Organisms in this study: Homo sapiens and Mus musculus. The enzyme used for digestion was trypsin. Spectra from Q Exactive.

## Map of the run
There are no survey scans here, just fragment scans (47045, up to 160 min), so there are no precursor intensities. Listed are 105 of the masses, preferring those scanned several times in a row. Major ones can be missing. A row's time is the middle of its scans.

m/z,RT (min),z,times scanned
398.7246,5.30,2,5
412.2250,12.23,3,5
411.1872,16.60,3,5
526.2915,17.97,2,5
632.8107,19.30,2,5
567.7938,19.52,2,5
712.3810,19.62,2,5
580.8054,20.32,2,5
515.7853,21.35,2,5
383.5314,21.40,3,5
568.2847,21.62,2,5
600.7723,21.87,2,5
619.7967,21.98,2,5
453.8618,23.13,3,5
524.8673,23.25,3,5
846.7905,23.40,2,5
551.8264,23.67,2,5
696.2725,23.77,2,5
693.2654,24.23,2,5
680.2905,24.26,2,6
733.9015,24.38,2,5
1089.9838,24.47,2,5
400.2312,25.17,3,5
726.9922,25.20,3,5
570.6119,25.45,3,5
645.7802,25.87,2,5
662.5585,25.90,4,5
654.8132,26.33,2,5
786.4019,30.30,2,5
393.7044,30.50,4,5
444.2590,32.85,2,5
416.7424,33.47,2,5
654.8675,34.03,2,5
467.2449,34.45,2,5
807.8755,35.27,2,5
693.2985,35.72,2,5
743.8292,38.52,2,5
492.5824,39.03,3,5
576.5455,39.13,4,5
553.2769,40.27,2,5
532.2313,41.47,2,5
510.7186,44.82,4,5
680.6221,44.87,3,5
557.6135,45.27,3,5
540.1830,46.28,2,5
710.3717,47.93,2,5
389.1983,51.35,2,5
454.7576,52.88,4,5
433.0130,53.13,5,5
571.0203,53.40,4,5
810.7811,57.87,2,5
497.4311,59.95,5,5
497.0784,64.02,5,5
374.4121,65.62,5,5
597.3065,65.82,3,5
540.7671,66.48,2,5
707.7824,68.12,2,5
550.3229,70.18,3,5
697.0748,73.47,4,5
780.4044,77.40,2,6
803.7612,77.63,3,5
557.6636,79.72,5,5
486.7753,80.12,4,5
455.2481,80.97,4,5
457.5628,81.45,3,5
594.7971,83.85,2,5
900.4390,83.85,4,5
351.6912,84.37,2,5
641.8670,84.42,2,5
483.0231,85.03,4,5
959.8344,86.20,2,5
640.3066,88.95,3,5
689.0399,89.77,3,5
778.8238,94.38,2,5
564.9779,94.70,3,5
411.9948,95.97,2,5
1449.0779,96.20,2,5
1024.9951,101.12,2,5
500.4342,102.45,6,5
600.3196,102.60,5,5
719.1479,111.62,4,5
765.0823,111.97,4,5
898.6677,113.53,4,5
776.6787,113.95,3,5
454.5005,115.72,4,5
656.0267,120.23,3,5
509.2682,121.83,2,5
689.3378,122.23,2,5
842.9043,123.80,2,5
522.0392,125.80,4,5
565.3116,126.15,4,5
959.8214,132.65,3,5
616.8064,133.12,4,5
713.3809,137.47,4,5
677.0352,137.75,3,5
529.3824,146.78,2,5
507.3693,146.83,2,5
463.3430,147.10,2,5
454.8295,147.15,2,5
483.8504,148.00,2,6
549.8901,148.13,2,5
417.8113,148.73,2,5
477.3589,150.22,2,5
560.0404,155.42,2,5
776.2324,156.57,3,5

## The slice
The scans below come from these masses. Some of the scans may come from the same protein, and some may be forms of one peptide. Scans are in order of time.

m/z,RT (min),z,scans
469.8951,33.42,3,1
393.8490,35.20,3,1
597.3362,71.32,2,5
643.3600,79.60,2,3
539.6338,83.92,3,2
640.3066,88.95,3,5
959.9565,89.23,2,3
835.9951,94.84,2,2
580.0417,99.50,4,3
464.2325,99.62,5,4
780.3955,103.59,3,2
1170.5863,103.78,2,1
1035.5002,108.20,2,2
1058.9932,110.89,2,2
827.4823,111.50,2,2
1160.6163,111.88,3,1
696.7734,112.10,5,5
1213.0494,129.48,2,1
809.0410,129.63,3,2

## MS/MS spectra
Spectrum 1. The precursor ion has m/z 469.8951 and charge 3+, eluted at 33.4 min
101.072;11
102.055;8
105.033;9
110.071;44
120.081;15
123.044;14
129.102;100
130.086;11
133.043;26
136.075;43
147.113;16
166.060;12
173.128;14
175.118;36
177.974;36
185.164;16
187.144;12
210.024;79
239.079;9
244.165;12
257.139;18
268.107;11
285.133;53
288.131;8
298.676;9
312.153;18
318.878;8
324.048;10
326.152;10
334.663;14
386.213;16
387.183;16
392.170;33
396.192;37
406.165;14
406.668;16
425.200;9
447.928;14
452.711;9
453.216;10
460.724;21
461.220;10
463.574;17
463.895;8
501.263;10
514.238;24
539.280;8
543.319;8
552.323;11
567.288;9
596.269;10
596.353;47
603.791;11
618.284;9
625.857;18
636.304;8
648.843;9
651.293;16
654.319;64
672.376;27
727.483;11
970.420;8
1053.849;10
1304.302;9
Peptide call: ARNGDHC[+57.0215]PLGPGR isolated at M+1 (low, 60%) / something else (low, 40%)
Interpreted peaks:
* 596.353 = y6
* 110.071 = immonium H
* 175.118 = y1
* 133.043 = immonium C(cam)
* 514.238 = b5
* 386.213 = y4
* 406.668 = b7^2+ isotope
* 651.293 = b6
* 406.165 = b7^2+
* 326.152 = b6^2+
* 298.676 = y6^2+

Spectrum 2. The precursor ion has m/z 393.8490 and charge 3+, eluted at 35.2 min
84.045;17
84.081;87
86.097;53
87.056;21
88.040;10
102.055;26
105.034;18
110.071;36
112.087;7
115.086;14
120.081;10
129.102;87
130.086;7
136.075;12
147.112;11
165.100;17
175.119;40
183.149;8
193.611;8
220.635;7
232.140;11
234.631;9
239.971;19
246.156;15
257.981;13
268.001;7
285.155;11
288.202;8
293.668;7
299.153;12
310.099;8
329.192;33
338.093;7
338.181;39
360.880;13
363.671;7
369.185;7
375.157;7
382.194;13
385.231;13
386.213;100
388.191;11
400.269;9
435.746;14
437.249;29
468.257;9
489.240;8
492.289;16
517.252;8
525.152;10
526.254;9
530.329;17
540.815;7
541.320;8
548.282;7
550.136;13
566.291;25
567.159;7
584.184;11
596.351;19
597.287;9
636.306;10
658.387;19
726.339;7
Peptide call: NGDHC[+57.0215]PLGPGR (very high, 99%)
Interpreted peaks:
* 386.213 = y4
* 86.097 = immonium L/I
* 175.119 = y1
* 110.071 = immonium H
* 329.192 = y3
* 87.056 = a1
* 596.351 = y6
* 165.100 = y3^2+
* 232.140 = y2
* 584.184 = b5
* 88.040 = immonium D
* 193.611 = y4^2+
* 567.159 = b5-NH3
* 112.087 = immonium R-NH3
* 369.185 = y4-NH3

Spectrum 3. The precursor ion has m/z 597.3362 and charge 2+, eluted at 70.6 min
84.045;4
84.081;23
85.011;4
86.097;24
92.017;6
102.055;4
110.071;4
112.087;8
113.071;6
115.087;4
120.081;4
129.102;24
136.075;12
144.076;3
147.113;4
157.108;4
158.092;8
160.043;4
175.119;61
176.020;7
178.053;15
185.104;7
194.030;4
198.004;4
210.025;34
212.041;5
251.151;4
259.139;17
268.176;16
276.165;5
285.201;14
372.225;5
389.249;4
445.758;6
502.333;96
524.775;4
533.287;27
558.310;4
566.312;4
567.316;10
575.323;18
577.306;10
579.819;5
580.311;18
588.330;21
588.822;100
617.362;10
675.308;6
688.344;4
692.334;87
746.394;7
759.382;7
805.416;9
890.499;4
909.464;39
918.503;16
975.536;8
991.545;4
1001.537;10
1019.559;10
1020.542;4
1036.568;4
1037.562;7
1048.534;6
Peptide call: KRYEDLLTR (very high, 99%)
Interpreted peaks:
* 588.822 = prec-NH3^2+
* 502.333 = y4
* 692.334 = b5
* 175.119 = y1
* 909.464 = y7
* 533.287 = y8^2+
* 86.097 = immonium L/I
* 84.081 = immonium K-NH3
* 588.330 = prec-H2O^2+
* 259.139 = y2-NH3
* 918.503 = b7
* 268.176 = b2-NH3
* 285.201 = b2
* 136.075 = immonium Y
* 1019.559 = b8
* 1001.537 = b8-H2O
* 577.306 = b4
* 617.362 = y5
* 805.416 = b6
* 112.087 = immonium R-NH3
* 158.092 = y1-NH3
* 746.394 = y6
* 1048.534 = y8-NH3
* 675.308 = b5-NH3
* 276.165 = y2
* 372.225 = y3-NH3
* 84.045 = immonium E-H2O
* 389.249 = y3
* 157.108 = y1-H2O
* 524.775 = y8-NH3^2+
* 102.055 = immonium E

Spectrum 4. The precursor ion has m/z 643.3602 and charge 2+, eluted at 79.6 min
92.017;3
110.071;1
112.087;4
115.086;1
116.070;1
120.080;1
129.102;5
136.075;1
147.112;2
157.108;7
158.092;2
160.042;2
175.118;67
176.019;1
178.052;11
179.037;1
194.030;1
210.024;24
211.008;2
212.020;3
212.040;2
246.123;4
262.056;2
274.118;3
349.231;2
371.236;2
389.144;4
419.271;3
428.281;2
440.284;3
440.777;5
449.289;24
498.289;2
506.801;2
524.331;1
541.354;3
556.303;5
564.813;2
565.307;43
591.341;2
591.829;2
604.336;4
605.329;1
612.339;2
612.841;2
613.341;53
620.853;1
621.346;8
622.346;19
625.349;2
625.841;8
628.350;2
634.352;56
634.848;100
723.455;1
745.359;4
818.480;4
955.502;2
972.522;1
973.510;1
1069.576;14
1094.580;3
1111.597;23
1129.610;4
Peptide call: SWDVTRPLRR (very high, 99%)
Interpreted peaks:
* 634.848 = prec-NH3^2+
* 175.118 = y1
* 634.352 = prec-H2O^2+
* 449.289 = y7^2+
* 1111.597 = b9
* 157.108 = y1-H2O
* 440.777 = y7-NH3^2+
* 556.303 = b9^2+
* 112.087 = immonium R-NH3
* 389.144 = b3
* 745.359 = b6
* 246.123 = a2
* 541.354 = y4
* 274.118 = b2
* 1094.580 = b9-NH3
* 440.284 = y7-H2O^2+
* 506.801 = y8^2+
* 498.289 = y8-NH3^2+
* 349.231 = y5^2+
* 955.502 = b8
* 158.092 = y1-NH3
* 524.331 = y4-NH3

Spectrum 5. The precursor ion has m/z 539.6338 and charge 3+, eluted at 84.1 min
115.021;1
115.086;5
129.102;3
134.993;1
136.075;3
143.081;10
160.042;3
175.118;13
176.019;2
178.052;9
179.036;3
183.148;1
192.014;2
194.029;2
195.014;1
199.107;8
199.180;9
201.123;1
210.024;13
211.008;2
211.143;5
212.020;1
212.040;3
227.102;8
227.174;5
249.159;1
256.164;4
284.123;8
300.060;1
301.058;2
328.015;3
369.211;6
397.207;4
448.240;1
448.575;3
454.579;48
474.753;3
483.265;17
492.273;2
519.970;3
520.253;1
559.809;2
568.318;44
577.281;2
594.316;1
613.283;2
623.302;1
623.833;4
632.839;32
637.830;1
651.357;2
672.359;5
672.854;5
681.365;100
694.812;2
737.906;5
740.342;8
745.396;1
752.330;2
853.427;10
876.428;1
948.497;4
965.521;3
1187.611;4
Peptide call: AALPEGLPEASRLHR (high, 90%)
Interpreted peaks:
* 681.365 = y12^2+
* 454.579 = y12^3+
* 568.318 = y10^2+
* 632.839 = y11^2+
* 483.265 = y8^2+
* 175.118 = y1
* 143.081 = b2
* 227.102 = internal PE
* 199.107 = internal PE-CO
* 284.123 = internal PEG
* 672.854 = y12-NH3^2+
* 211.143 = internal LP
* 737.906 = y13^2+
* 115.086 = a2
* 672.359 = y12-H2O^2+
* 397.207 = internal LPEG
* 948.497 = y8-NH3
* 256.164 = b3
* 623.833 = y11-H2O^2+
* 965.521 = y8
* 474.753 = y8-NH3^2+
* 492.273 = y13^3+
* 559.809 = y10-NH3^2+
* 183.148 = internal LP-CO
* 623.302 = internal PEGLPE
Further peaks fit a co-eluting peptide: LLIYETEAK, charge 2, m/z 540.30; its peaks: b2 227.174, y4 448.240, y5 577.281, y6 740.342, y7 853.427

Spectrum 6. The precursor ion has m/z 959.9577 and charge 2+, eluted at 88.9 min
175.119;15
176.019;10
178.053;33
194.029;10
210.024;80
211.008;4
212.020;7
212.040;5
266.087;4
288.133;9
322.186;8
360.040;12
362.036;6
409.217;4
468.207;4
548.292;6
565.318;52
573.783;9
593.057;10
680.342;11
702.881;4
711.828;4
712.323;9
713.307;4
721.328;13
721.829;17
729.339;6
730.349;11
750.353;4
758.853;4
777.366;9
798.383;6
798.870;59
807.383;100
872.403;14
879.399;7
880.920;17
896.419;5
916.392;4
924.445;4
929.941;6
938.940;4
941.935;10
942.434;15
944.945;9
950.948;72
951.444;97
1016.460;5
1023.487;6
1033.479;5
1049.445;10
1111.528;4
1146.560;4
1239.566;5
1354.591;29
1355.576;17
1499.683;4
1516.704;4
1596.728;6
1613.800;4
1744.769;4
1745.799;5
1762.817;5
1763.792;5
Peptide call: ASFPGPSELHSEDSRFR (very high, 99%)
Interpreted peaks:
* 807.383 = y14^2+
* 951.444 = prec-NH3^2+
* 950.948 = prec-H2O^2+
* 798.870 = y14-NH3^2+
* 565.318 = y4
* 1354.591 = b13
* 721.829 = y12-NH3^2+
* 880.920 = y15^2+
* 175.119 = y1
* 872.403 = y15-NH3^2+
* 730.349 = y12^2+
* 680.342 = y5
* 288.133 = b3-H2O
* 573.783 = y9^2+
* 322.186 = y2
* 879.399 = y7-NH3
* 798.383 = y14-H2O^2+
* 548.292 = y4-NH3
* 1596.728 = y14-NH3
* 1023.487 = b10
* 1239.566 = b12
* 896.419 = y7
* 1016.460 = y8-NH3
* 1033.479 = y8
* 758.853 = y13^2+
* 1146.560 = y9
* 1499.683 = y13-NH3
* 468.207 = internal PGPSE
* 1744.769 = b16
* 924.445 = y16^2+
* 1516.704 = y13
* 750.353 = y13-NH3^2+

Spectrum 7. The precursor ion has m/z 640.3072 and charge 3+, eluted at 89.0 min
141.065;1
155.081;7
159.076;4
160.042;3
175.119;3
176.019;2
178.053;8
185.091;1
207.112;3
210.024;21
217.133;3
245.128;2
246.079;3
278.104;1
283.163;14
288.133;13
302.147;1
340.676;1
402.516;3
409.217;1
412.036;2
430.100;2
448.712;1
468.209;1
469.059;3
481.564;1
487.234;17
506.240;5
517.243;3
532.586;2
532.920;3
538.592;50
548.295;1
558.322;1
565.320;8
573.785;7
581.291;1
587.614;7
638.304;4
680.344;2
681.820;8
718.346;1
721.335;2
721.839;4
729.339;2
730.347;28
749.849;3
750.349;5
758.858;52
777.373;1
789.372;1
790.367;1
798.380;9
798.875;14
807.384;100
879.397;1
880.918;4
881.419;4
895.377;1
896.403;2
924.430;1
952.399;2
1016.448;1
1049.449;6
The same neutral mass as scan 6, at another charge and at about the same time. Recurring here: that scan's y4, y5, y9^2+, y12^2+, y13^2+, y14^2+, y15^2+ and y16^2+.
Peptide call: ASFPGPSELHSEDSRFR (very high, 99%)
Interpreted peaks:
* 807.384 = y14^2+
* 758.858 = y13^2+
* 538.592 = y14^3+
* 730.347 = y12^2+
* 798.875 = y14-NH3^2+
* 283.163 = y4^2+
* 288.133 = b3-H2O
* 798.380 = y14-H2O^2+
* 565.320 = y4
* 681.820 = y11^2+
* 155.081 = internal PG
* 587.614 = y15^3+
* 573.785 = y9^2+
* 750.349 = y13-NH3^2+
* 881.419 = y15^2+ isotope
* 159.076 = b2
* 638.304 = y10^2+
* 721.839 = y12-NH3^2+
* 880.918 = y15^2+
* 175.119 = y1
* 517.243 = y8^2+
* 217.133 = internal FP-CO
* 749.849 = y13-H2O^2+
* 721.335 = y12-H2O^2+
* 245.128 = internal FP
* 680.344 = y5
* 468.209 = internal PGPSE
* 1016.448 = y8-NH3
* 548.295 = y4-NH3
* 141.065 = b2-H2O
* 879.397 = y7-NH3
* 924.430 = y16^2+
* 302.147 = internal FPG
* 448.712 = y7^2+
* 340.676 = y5^2+
* 581.291 = internal PGPSEL
* 185.091 = internal PS

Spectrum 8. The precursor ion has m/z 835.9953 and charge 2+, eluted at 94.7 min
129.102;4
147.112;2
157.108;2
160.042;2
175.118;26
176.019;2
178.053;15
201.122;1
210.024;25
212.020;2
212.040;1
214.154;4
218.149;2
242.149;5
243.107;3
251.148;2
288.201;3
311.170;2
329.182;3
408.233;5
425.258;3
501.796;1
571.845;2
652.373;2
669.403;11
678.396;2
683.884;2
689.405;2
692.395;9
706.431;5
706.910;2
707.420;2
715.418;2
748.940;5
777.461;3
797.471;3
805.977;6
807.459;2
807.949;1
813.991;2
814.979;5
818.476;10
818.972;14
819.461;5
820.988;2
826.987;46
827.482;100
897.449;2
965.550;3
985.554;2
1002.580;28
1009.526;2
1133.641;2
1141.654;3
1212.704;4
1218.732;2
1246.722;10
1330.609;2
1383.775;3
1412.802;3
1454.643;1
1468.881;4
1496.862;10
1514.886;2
Peptide call: QLSLARPQAPALHLR (very high, 99%)
Interpreted peaks:
* 827.482 = prec-NH3^2+
* 826.987 = prec-H2O^2+
* 1002.580 = y9
* 175.118 = y1
* 669.403 = b6
* 1246.722 = b12
* 1496.862 = b14
* 692.395 = b13^2+
* 706.431 = y6
* 748.940 = b14^2+
* 242.149 = b2
* 408.233 = y3-NH3
* 214.154 = a2
* 1212.704 = y11-NH3
* 1412.802 = y13-NH3
* 1383.775 = b13
* 425.258 = y3
* 288.201 = y2
* 1141.654 = y10-NH3
* 965.550 = b9
* 329.182 = b3
* 777.461 = y7
* 652.373 = b6-NH3
* 1218.732 = a12
* 157.108 = y1-H2O
* 251.148 = internal LH
* 715.418 = y13^2+
* 689.405 = y6-NH3
* 1133.641 = b11
* 985.554 = y9-NH3
* 311.170 = b3-H2O
* 683.884 = b13-NH3^2+
* 706.910 = y13-NH3^2+
* 501.796 = y9^2+
* 201.122 = internal LS

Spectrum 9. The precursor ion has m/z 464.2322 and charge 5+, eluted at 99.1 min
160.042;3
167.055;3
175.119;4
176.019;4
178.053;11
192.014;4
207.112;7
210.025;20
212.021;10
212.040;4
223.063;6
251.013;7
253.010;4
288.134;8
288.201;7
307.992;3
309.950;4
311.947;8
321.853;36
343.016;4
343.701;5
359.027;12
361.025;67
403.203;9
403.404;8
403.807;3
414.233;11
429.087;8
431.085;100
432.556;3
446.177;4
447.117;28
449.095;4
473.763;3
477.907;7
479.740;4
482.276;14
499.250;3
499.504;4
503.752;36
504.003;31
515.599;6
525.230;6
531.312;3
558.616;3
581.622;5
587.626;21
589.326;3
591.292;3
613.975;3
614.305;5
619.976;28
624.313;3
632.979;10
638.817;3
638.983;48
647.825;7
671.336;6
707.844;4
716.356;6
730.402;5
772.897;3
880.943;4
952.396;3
Against scan 7, the neutral mass is about 398.22 Da heavier. Shared peaks include that scan's y1. Shifted by that mass, divided by the ion's charge: scan 7's y4^2+ to 482.276 (y7^2+ here), y7^2+ to 647.825 (y10^2+ here), y8^2+ to 716.356 (y11^2+ here), y9^2+ to 772.897 (y12^2+ here), y11^2+ to 880.943 (y14^2+ here).
Peptide call: ASFPGPSELHSEDSRFRELR (very high, 99%)
Interpreted peaks:
* 638.983 = y16^3+
* 321.853 = y7^3+
* 619.976 = y15^3+
* 587.626 = y14^3+
* 482.276 = y7^2+
* 403.203 = y17^5+
* 288.134 = b3-H2O
* 403.404 = y17^5+ isotope
* 647.825 = y10^2+
* 477.907 = y11^3+
* 288.201 = y2
* 515.599 = y12^3+
* 716.356 = y11^2+
* 671.336 = y17^3+
* 707.844 = y11-NH3^2+
* 880.943 = y14^2+
* 175.119 = y1
* 772.897 = y12^2+
* 473.763 = y7-NH3^2+
* 558.616 = y13^3+
* 638.817 = y10-H2O^2+

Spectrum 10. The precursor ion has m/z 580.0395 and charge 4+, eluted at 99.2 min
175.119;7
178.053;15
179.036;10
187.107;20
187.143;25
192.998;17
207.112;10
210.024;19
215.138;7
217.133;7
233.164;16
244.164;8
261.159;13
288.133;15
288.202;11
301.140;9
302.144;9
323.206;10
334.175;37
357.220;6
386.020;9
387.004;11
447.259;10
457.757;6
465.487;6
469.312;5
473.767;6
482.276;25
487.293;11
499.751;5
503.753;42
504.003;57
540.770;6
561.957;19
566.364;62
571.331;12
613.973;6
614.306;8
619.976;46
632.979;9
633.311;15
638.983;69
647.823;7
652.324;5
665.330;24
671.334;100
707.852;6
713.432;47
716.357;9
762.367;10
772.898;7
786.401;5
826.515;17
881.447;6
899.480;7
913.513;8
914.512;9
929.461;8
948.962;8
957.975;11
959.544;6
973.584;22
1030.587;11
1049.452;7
Same neutral mass as scan 9, at another charge and at about the same time. The peaks in common include scan 9's y2, y7^2+, y10^2+, y11^2+, y12^2+, y15^3+, y16^3+ and y17^3+.
Peptide call: ASFPGPSELHSEDSRFRELR (high, 90%)
Interpreted peaks:
* 671.334 = y17^3+
* 638.983 = y16^3+
* 504.003 = y17^4+ isotope
* 619.976 = y15^3+
* 503.753 = y17^4+
* 482.276 = y7^2+
* 288.133 = b3-H2O
* 957.975 = y16^2+
* 288.202 = y2
* 716.357 = y11^2+
* 948.962 = y16-H2O^2+
* 929.461 = y15^2+
* 772.898 = y12^2+
* 175.119 = y1
* 647.823 = y10^2+
* 473.767 = y7-NH3^2+

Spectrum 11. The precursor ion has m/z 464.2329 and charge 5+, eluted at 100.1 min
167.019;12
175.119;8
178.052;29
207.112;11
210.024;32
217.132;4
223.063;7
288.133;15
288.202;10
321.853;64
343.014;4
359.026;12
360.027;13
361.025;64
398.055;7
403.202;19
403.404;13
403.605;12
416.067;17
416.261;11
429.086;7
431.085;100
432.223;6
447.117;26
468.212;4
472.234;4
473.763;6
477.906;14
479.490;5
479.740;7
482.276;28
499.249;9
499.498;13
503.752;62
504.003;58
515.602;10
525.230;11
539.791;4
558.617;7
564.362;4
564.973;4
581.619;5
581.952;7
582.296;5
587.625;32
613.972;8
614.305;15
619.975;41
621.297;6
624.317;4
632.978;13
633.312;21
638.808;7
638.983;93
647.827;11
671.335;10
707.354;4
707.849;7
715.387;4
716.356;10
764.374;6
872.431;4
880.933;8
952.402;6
The same neutral mass as scan 10, at another charge. The peaks in common include scan 10's y1, y2, y7^2+, y10^2+, y11^2+, y15^3+, y16^3+ and y17^3+.
Peptide call: ASFPGPSELHSEDSRFRELR (very high, 99%)
Interpreted peaks:
* 638.983 = y16^3+
* 321.853 = y7^3+
* 619.975 = y15^3+
* 587.625 = y14^3+
* 482.276 = y7^2+
* 403.202 = y17^5+
* 288.133 = b3-H2O
* 477.906 = y11^3+
* 403.404 = y17^5+ isotope
* 403.605 = y17^5+ 2nd isotope
* 647.827 = y10^2+
* 716.356 = y11^2+
* 671.335 = y17^3+
* 288.202 = y2
* 515.602 = y12^3+
* 880.933 = y14^2+
* 175.119 = y1
* 558.617 = y13^3+
* 707.849 = y11-NH3^2+
* 432.223 = y10^3+
* 473.763 = y7-NH3^2+
* 707.354 = y11-H2O^2+
* 539.791 = y8^2+

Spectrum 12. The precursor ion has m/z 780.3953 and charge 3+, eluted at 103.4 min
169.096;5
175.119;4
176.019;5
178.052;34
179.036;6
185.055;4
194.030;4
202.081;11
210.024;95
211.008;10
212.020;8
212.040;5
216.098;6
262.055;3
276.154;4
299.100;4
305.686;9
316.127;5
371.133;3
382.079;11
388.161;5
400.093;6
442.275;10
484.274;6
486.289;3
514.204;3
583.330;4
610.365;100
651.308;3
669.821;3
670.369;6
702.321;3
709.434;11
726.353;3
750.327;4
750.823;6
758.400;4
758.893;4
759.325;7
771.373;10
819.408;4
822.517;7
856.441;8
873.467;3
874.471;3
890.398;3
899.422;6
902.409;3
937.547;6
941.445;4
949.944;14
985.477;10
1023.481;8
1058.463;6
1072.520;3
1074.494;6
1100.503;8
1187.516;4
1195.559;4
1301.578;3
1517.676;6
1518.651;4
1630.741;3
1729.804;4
Peptide call: LRANQSWEDSNTDLVPAPAVR (very high, 99%)
Interpreted peaks:
* 610.365 = y6
* 709.434 = y7
* 985.477 = b8
* 442.275 = y4
* 305.686 = y6^2+
* 856.441 = b7
* 1100.503 = b9
* 822.517 = y8
* 759.325 = b13^2+
* 937.547 = y9
* 750.823 = b13-NH3^2+
* 1517.676 = b13
* 670.369 = b6
* 750.327 = b13-H2O^2+
* 175.119 = y1
* 583.330 = b5
* 1729.804 = b15
* 1301.578 = b11
* 1630.741 = b14
* 1072.520 = a9

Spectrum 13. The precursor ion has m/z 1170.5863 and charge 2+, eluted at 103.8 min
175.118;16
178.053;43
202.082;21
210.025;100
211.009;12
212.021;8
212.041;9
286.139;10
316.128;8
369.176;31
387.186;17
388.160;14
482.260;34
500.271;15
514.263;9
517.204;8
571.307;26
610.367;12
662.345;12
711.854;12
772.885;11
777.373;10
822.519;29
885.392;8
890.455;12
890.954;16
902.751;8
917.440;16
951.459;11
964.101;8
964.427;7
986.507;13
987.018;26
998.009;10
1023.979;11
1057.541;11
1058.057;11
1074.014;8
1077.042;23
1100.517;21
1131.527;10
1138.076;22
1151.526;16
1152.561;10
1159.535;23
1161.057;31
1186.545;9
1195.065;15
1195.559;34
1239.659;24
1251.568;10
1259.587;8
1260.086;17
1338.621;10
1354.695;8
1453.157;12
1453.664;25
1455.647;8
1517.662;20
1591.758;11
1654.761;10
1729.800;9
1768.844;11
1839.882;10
Peptide call: LRANQSWEDSNTDLVPAPAVR isolated at M+1 (high, 85%) / something else (very low, 15%)
Interpreted peaks:
* 822.519 = y8
* 1239.659 = y12
* 1100.517 = b9
* 1517.662 = b13
* 175.118 = y1
* 610.367 = y6
* 1729.800 = b15
* 1354.695 = y13
* 1074.014 = b20-H2O^2+

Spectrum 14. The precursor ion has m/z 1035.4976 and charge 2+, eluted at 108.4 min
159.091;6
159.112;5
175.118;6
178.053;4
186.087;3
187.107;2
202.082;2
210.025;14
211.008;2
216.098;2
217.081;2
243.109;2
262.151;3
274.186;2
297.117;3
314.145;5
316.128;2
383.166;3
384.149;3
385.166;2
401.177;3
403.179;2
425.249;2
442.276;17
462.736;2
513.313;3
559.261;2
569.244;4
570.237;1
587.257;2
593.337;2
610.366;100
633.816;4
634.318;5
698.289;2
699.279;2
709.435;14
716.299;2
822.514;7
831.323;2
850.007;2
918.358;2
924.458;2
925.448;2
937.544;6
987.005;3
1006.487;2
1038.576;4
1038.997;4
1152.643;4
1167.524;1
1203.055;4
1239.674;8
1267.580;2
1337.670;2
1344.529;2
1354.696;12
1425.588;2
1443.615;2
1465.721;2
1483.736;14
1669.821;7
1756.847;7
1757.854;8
Compared with scan 12, the neutral mass is about 269.18 Da lighter. Shared peaks include scan 12's y1, y4, y6, y7, y8 and y9. Moved by the same mass: that scan's b5 to 314.145 (b3 here), b6 to 401.177 (b4 here), b7 to 587.257 (b5 here), b8 to 716.299 (b6 here), b9 to 831.323 (b7 here).
Peptide call: ANQSWEDSNTDLVPAPAVR (very high, 99%)
Interpreted peaks:
* 610.366 = y6
* 442.276 = y4
* 1483.736 = y14
* 709.435 = y7
* 1354.696 = y13
* 1757.854 = y16 isotope
* 1239.674 = y12
* 1669.821 = y15
* 822.514 = y8
* 1756.847 = y16
* 937.544 = y9
* 175.118 = y1
* 159.091 = immonium W
* 314.145 = b3
* 1152.643 = y11
* 569.244 = b5-H2O
* 401.177 = b4
* 186.087 = b2
* 513.313 = y5
* 383.166 = b4-H2O
* 384.149 = b4-NH3
* 297.117 = b3-NH3
* 243.109 = internal NQ
* 1465.721 = y14-H2O
* 216.098 = internal QS
* 425.249 = y4-NH3
* 559.261 = a5
* 587.257 = b5
* 698.289 = b6-H2O
* 699.279 = b6-NH3
* 1344.529 = b12-NH3
* 316.128 = internal WE
* 593.337 = y6-NH3
* 202.082 = internal SN
* 831.323 = b7
* 716.299 = b6
* 217.081 = internal TD
* 274.186 = y2
* 918.358 = b8
* 1337.670 = y13-NH3

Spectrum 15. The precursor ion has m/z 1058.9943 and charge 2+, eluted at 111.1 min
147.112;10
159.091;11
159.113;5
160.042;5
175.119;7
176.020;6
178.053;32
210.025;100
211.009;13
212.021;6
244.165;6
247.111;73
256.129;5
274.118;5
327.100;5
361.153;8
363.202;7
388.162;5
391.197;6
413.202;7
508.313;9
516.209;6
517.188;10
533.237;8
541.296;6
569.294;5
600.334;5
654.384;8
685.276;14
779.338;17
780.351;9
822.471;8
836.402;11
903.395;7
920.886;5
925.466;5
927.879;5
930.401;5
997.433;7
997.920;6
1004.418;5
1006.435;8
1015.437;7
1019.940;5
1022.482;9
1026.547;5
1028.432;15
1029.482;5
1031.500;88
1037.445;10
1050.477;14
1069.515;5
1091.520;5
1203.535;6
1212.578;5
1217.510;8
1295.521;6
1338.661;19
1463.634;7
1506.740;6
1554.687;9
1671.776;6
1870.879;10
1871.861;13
Peptide call: LKPDTVPAPC[+57.0215]C[+57.0215]VPASYNPM (high, 85%) / something else (very low, 15%)
Interpreted peaks:
* 247.111 = y2
* 1338.661 = b12
* 779.338 = y7
* 685.276 = internal PAPC[+57.0215]C[+57.0215]V
* 1050.477 = prec-NH3^2+
* 517.188 = internal PC[+57.0215]C[+57.0215]V
* 1870.879 = b17
* 361.153 = y3
* 533.237 = internal PASYN
* 654.384 = b6
* 822.471 = b8
* 413.202 = internal PDTV
* 1295.521 = y11
* 1506.740 = b14
* 256.129 = internal PAS

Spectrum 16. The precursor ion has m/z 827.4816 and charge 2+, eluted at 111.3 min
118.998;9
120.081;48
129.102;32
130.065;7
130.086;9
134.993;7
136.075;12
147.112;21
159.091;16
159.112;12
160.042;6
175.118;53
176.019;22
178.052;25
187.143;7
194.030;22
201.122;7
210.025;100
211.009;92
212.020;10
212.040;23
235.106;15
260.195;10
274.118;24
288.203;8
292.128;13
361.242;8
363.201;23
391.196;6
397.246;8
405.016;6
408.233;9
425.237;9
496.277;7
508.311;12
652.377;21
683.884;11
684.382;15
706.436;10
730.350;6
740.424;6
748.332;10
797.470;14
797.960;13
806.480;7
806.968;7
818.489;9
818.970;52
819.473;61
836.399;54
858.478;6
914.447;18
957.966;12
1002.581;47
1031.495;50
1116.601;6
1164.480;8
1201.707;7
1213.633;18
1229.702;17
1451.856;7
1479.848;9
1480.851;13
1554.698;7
Against scan 8, this peptide measures about 17.03 Da lighter. Recurring here: scan 8's y1, y2, y6 and y9. Moved by the same mass, divided by the ion's charge: that scan's b6 to 652.377, b11 to 1116.601, b12 to 1229.702, b13^2+ to 683.884, b14 to 1479.848.
Peptide call: [-17.0265]-QLSLARPQAPALHLR (very high, 99%)
Interpreted peaks:
* 819.473 = prec-NH3^2+ isotope
* 175.118 = y1
* 818.970 = prec-NH3^2+
* 1002.581 = y9
* 652.377 = b6
* 1229.702 = b12
* 684.382 = b13^2+ isotope
* 1480.851 = b14 isotope
* 683.884 = b13^2+
* 706.436 = y6
* 1479.848 = b14
* 425.237 = b4
* 408.233 = y3-NH3
* 288.203 = y2
* 397.246 = a4
* 1201.707 = a12
* 496.277 = b5
* 1451.856 = a14
* 1116.601 = b11
* 740.424 = b14^2+

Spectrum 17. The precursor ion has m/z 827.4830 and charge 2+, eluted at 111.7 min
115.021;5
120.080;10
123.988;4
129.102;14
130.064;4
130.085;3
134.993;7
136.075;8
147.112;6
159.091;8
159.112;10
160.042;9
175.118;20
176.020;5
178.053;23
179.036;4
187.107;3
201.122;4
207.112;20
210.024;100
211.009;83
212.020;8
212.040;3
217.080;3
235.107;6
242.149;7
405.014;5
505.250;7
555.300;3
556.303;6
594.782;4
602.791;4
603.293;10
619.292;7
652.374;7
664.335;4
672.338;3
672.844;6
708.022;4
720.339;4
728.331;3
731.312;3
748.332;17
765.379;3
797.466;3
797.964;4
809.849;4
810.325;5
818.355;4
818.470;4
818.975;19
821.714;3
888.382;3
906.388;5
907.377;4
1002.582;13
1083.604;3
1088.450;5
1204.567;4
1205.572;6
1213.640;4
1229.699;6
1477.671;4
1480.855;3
The same precursor as scan 16 and at about the same time. The peaks in common include that scan's b6, b12, y1 and y9.
Peptide call: [-17.0265]-QLSLARPQAPALHLR (low, 60%) / something else (low, 40%)
Interpreted peaks:
* 207.112 = b2-H2O
* 175.118 = y1
* 818.975 = prec-NH3^2+
* 1002.582 = y9
* 652.374 = b6
* 1229.699 = b12
* 818.470 = prec-H2O^2+

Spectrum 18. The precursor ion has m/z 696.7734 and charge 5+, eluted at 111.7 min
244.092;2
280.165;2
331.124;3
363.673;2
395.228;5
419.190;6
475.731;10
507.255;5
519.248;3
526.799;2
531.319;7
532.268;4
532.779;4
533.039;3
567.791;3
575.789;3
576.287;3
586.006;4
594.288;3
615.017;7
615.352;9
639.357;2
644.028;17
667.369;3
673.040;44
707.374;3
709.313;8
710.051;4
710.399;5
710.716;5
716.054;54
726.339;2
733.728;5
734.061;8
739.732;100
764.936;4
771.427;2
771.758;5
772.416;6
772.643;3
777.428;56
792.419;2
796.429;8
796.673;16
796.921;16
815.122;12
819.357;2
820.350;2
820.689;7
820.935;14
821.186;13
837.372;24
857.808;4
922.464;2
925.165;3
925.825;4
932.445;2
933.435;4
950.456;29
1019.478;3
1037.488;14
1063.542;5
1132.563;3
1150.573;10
Peptide call: LSPPPSQSDQLLAESSSARPQLELHLRPQAAR (high, 90%)
Interpreted peaks:
* 739.732 = y20^3+
* 777.428 = y21^3+
* 716.054 = y19^3+
* 673.040 = y18^3+
* 644.028 = y17^3+
* 1037.488 = b10
* 815.122 = y22^3+
* 1150.573 = b11
* 615.352 = y16^3+ isotope
* 531.319 = y9^2+
* 615.017 = y16^3+
* 507.255 = internal PPPSQ
* 395.228 = b4
* 857.808 = y23^3+
* 764.936 = y13^2+
* 586.006 = y15^3+
* 707.374 = b7
* 331.124 = internal QSD
* 925.165 = y25^3+
* 594.288 = internal PPPSQS
* 1132.563 = b11-H2O
* 1019.478 = b10-H2O
* 280.165 = b3-H2O
* 244.092 = internal DQ

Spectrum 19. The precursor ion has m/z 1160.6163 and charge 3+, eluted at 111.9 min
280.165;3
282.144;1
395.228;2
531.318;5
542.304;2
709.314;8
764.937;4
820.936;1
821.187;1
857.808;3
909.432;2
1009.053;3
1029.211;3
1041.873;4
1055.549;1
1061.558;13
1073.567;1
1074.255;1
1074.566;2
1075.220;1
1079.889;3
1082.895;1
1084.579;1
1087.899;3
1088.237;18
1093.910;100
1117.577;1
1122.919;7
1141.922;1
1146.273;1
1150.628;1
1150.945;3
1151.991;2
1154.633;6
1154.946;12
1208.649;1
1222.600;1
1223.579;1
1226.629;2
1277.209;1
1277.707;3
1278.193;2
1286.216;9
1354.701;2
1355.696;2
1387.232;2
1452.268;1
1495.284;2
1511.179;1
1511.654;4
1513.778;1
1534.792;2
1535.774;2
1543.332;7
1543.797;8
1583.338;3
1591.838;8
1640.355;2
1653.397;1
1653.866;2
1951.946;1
The same neutral mass as scan 18, at another charge and at about the same time. Recurring here: that scan's b4, y9^2+ and y13^2+.
Peptide call: LSPPPSQSDQLLAESSSARPQLELHLRPQAAR (high, 90%)
Interpreted peaks:
* 1093.910 = y30^3+
* 1061.558 = y29^3+
* 1154.946 = prec-NH3^3+
* 1286.216 = y23^2+
* 1591.838 = y29^2+
* 1543.332 = y28^2+
* 1122.919 = y31^3+
* 531.318 = y9^2+
* 764.937 = y13^2+
* 1009.053 = y18^2+
* 1583.338 = y29-NH3^2+
* 280.165 = b3-H2O
* 1277.707 = y23-NH3^2+
* 1387.232 = y25^2+
* 1640.355 = y30^2+
* 909.432 = b9
* 1534.792 = y28-NH3^2+
* 542.304 = y5
* 395.228 = b4
* 1073.567 = y19^2+
* 1277.209 = y23-H2O^2+
* 1951.946 = b19
* 282.144 = internal SPP

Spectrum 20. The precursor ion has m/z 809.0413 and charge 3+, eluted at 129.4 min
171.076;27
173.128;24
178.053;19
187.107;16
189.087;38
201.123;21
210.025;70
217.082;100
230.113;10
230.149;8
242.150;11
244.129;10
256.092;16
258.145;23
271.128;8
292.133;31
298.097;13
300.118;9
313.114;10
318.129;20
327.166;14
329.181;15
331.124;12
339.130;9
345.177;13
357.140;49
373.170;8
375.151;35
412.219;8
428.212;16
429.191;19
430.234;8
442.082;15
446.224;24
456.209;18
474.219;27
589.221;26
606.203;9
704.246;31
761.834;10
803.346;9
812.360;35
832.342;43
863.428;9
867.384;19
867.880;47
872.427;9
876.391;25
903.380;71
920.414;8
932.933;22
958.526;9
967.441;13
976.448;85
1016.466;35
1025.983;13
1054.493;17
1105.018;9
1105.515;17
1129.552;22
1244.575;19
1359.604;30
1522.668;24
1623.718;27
Peptide call: TDTGVSLQTYDDLLAKDC[+57.0215]HC[+57.0215]I (very high, 99%)
Interpreted peaks:
* 217.082 = b2
* 976.448 = y16^2+
* 903.380 = y7
* 357.140 = b4-H2O
* 867.880 = y14-NH3^2+
* 832.342 = y6
* 189.087 = a2
* 375.151 = b4
* 812.360 = y13^2+
* 1016.466 = y8
* 292.133 = y2
* 704.246 = y5
* 1359.604 = y11
* 474.219 = b5
* 1623.718 = y13
* 589.221 = y4
* 876.391 = y14^2+
* 1522.668 = y12
* 446.224 = a5
* 173.128 = internal SL-CO
* 258.145 = internal TGV
* 1129.552 = y9
* 932.933 = y15^2+
* 201.123 = internal SL
* 318.129 = b3
* 429.191 = y3
* 1244.575 = y10
* 867.384 = y14-H2O^2+
* 456.209 = b5-H2O
* 1105.515 = y19^2+ isotope
* 1054.493 = y18^2+
* 187.107 = internal VS
* 329.181 = internal SLQ
* 967.441 = y16-H2O^2+
* 1025.983 = y17^2+
* 345.177 = internal TGVS
* 298.097 = internal C[+57.0215]H
* 242.150 = internal LQ
* 761.834 = y12^2+
* 244.129 = internal KD
* 230.113 = internal QT
* 1105.018 = y19^2+
* 300.118 = b3-H2O
* 373.170 = internal DTGV

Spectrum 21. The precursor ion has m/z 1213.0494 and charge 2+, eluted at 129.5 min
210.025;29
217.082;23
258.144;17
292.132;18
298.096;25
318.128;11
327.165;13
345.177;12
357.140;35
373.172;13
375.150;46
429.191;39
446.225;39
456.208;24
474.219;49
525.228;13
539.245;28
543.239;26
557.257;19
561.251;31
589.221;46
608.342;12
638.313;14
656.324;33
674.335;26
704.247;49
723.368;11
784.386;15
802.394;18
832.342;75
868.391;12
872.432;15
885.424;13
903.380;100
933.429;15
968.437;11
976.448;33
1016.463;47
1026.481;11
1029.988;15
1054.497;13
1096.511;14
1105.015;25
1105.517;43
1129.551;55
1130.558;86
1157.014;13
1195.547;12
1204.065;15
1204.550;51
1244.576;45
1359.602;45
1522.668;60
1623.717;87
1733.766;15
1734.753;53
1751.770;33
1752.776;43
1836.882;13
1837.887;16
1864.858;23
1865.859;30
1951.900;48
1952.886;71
The same neutral mass as scan 20, in a different charge state and at about the same time. Shared peaks include that scan's y9, y10, y11, y12, y13, y16^2+, y18^2+ and y19^2+.
Peptide call: TDTGVSLQTYDDLLAKDC[+57.0215]HC[+57.0215]I (very high, 99%)
Interpreted peaks:
* 903.380 = y7
* 1623.717 = y13
* 832.342 = y6
* 1522.668 = y12
* 1129.551 = y9
* 1734.753 = y14-NH3
* 1204.550 = prec-NH3^2+
* 704.247 = y5
* 474.219 = b5
* 1951.900 = y16
* 1016.463 = y8
* 589.221 = y4
* 375.150 = b4
* 1359.602 = y11
* 1244.576 = y10
* 1105.517 = y19^2+ isotope
* 1752.776 = y14 isotope
* 429.191 = y3
* 446.225 = a5
* 357.140 = b4-H2O
* 1751.770 = y14
* 976.448 = y16^2+
* 656.324 = b7-H2O
* 561.251 = b6
* 1865.859 = y15 isotope
* 674.335 = b7
* 543.239 = b6-H2O
* 1105.015 = y19^2+
* 298.096 = internal C[+57.0215]H
* 456.208 = b5-H2O
* 1864.858 = y15
* 217.082 = b2
* 802.394 = b8
* 292.132 = y2
* 258.144 = internal TGV
* 1837.887 = b17 isotope
* 784.386 = b8-H2O
* 1733.766 = y14-H2O
* 1096.511 = y19-NH3^2+
* 1054.497 = y18^2+
* 373.172 = internal DTGV
* 885.424 = b9-H2O
* 1836.882 = b17
* 345.177 = internal TGVS
* 318.128 = b3

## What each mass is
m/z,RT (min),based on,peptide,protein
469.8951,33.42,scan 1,ARNGDHC[+57.0215]PLGPGR isolated at M+1 (uncertain),"GDF15, if the peptide is right"
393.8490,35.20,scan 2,NGDHC[+57.0215]PLGPGR,GDF15
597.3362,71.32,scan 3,KRYEDLLTR,GDF15
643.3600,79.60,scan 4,SWDVTRPLRR,GDF15
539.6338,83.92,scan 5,AALPEGLPEASRLHR,GDF15
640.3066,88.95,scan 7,ASFPGPSELHSEDSRFR,GDF15
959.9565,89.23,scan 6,ASFPGPSELHSEDSRFR,GDF15
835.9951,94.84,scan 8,QLSLARPQAPALHLR,GDF15
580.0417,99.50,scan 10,ASFPGPSELHSEDSRFRELR,GDF15
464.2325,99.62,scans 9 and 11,ASFPGPSELHSEDSRFRELR,GDF15
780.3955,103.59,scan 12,LRANQSWEDSNTDLVPAPAVR,GDF15
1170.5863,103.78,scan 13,LRANQSWEDSNTDLVPAPAVR isolated at M+1,GDF15
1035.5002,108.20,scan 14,ANQSWEDSNTDLVPAPAVR,GDF15
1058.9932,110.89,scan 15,LKPDTVPAPC[+57.0215]C[+57.0215]VPASYNPM,GDF15
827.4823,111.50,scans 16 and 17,[-17.0265]-QLSLARPQAPALHLR,GDF15
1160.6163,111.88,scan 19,LSPPPSQSDQLLAESSSARPQLELHLRPQAAR,GDF15
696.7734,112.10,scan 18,LSPPPSQSDQLLAESSSARPQLELHLRPQAAR,GDF15
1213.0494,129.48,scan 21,TDTGVSLQTYDDLLAKDC[+57.0215]HC[+57.0215]I,GDF15
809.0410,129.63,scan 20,TDTGVSLQTYDDLLAKDC[+57.0215]HC[+57.0215]I,GDF15

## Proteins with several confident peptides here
- Scans 2, 3, 4, 5, 6, 7, 8, 9, 10, 11, 12, 13, 14, 15, 16, 18, 19, 20 and 21: 12 peptides of Growth/differentiation factor 15 (GDF15, Q99988). These scans cover residues 38-87, 108-122, 134-190, 199-209, 264-282 and 288-308 of its 308 residues. Scans 1 and 17 may belong here too.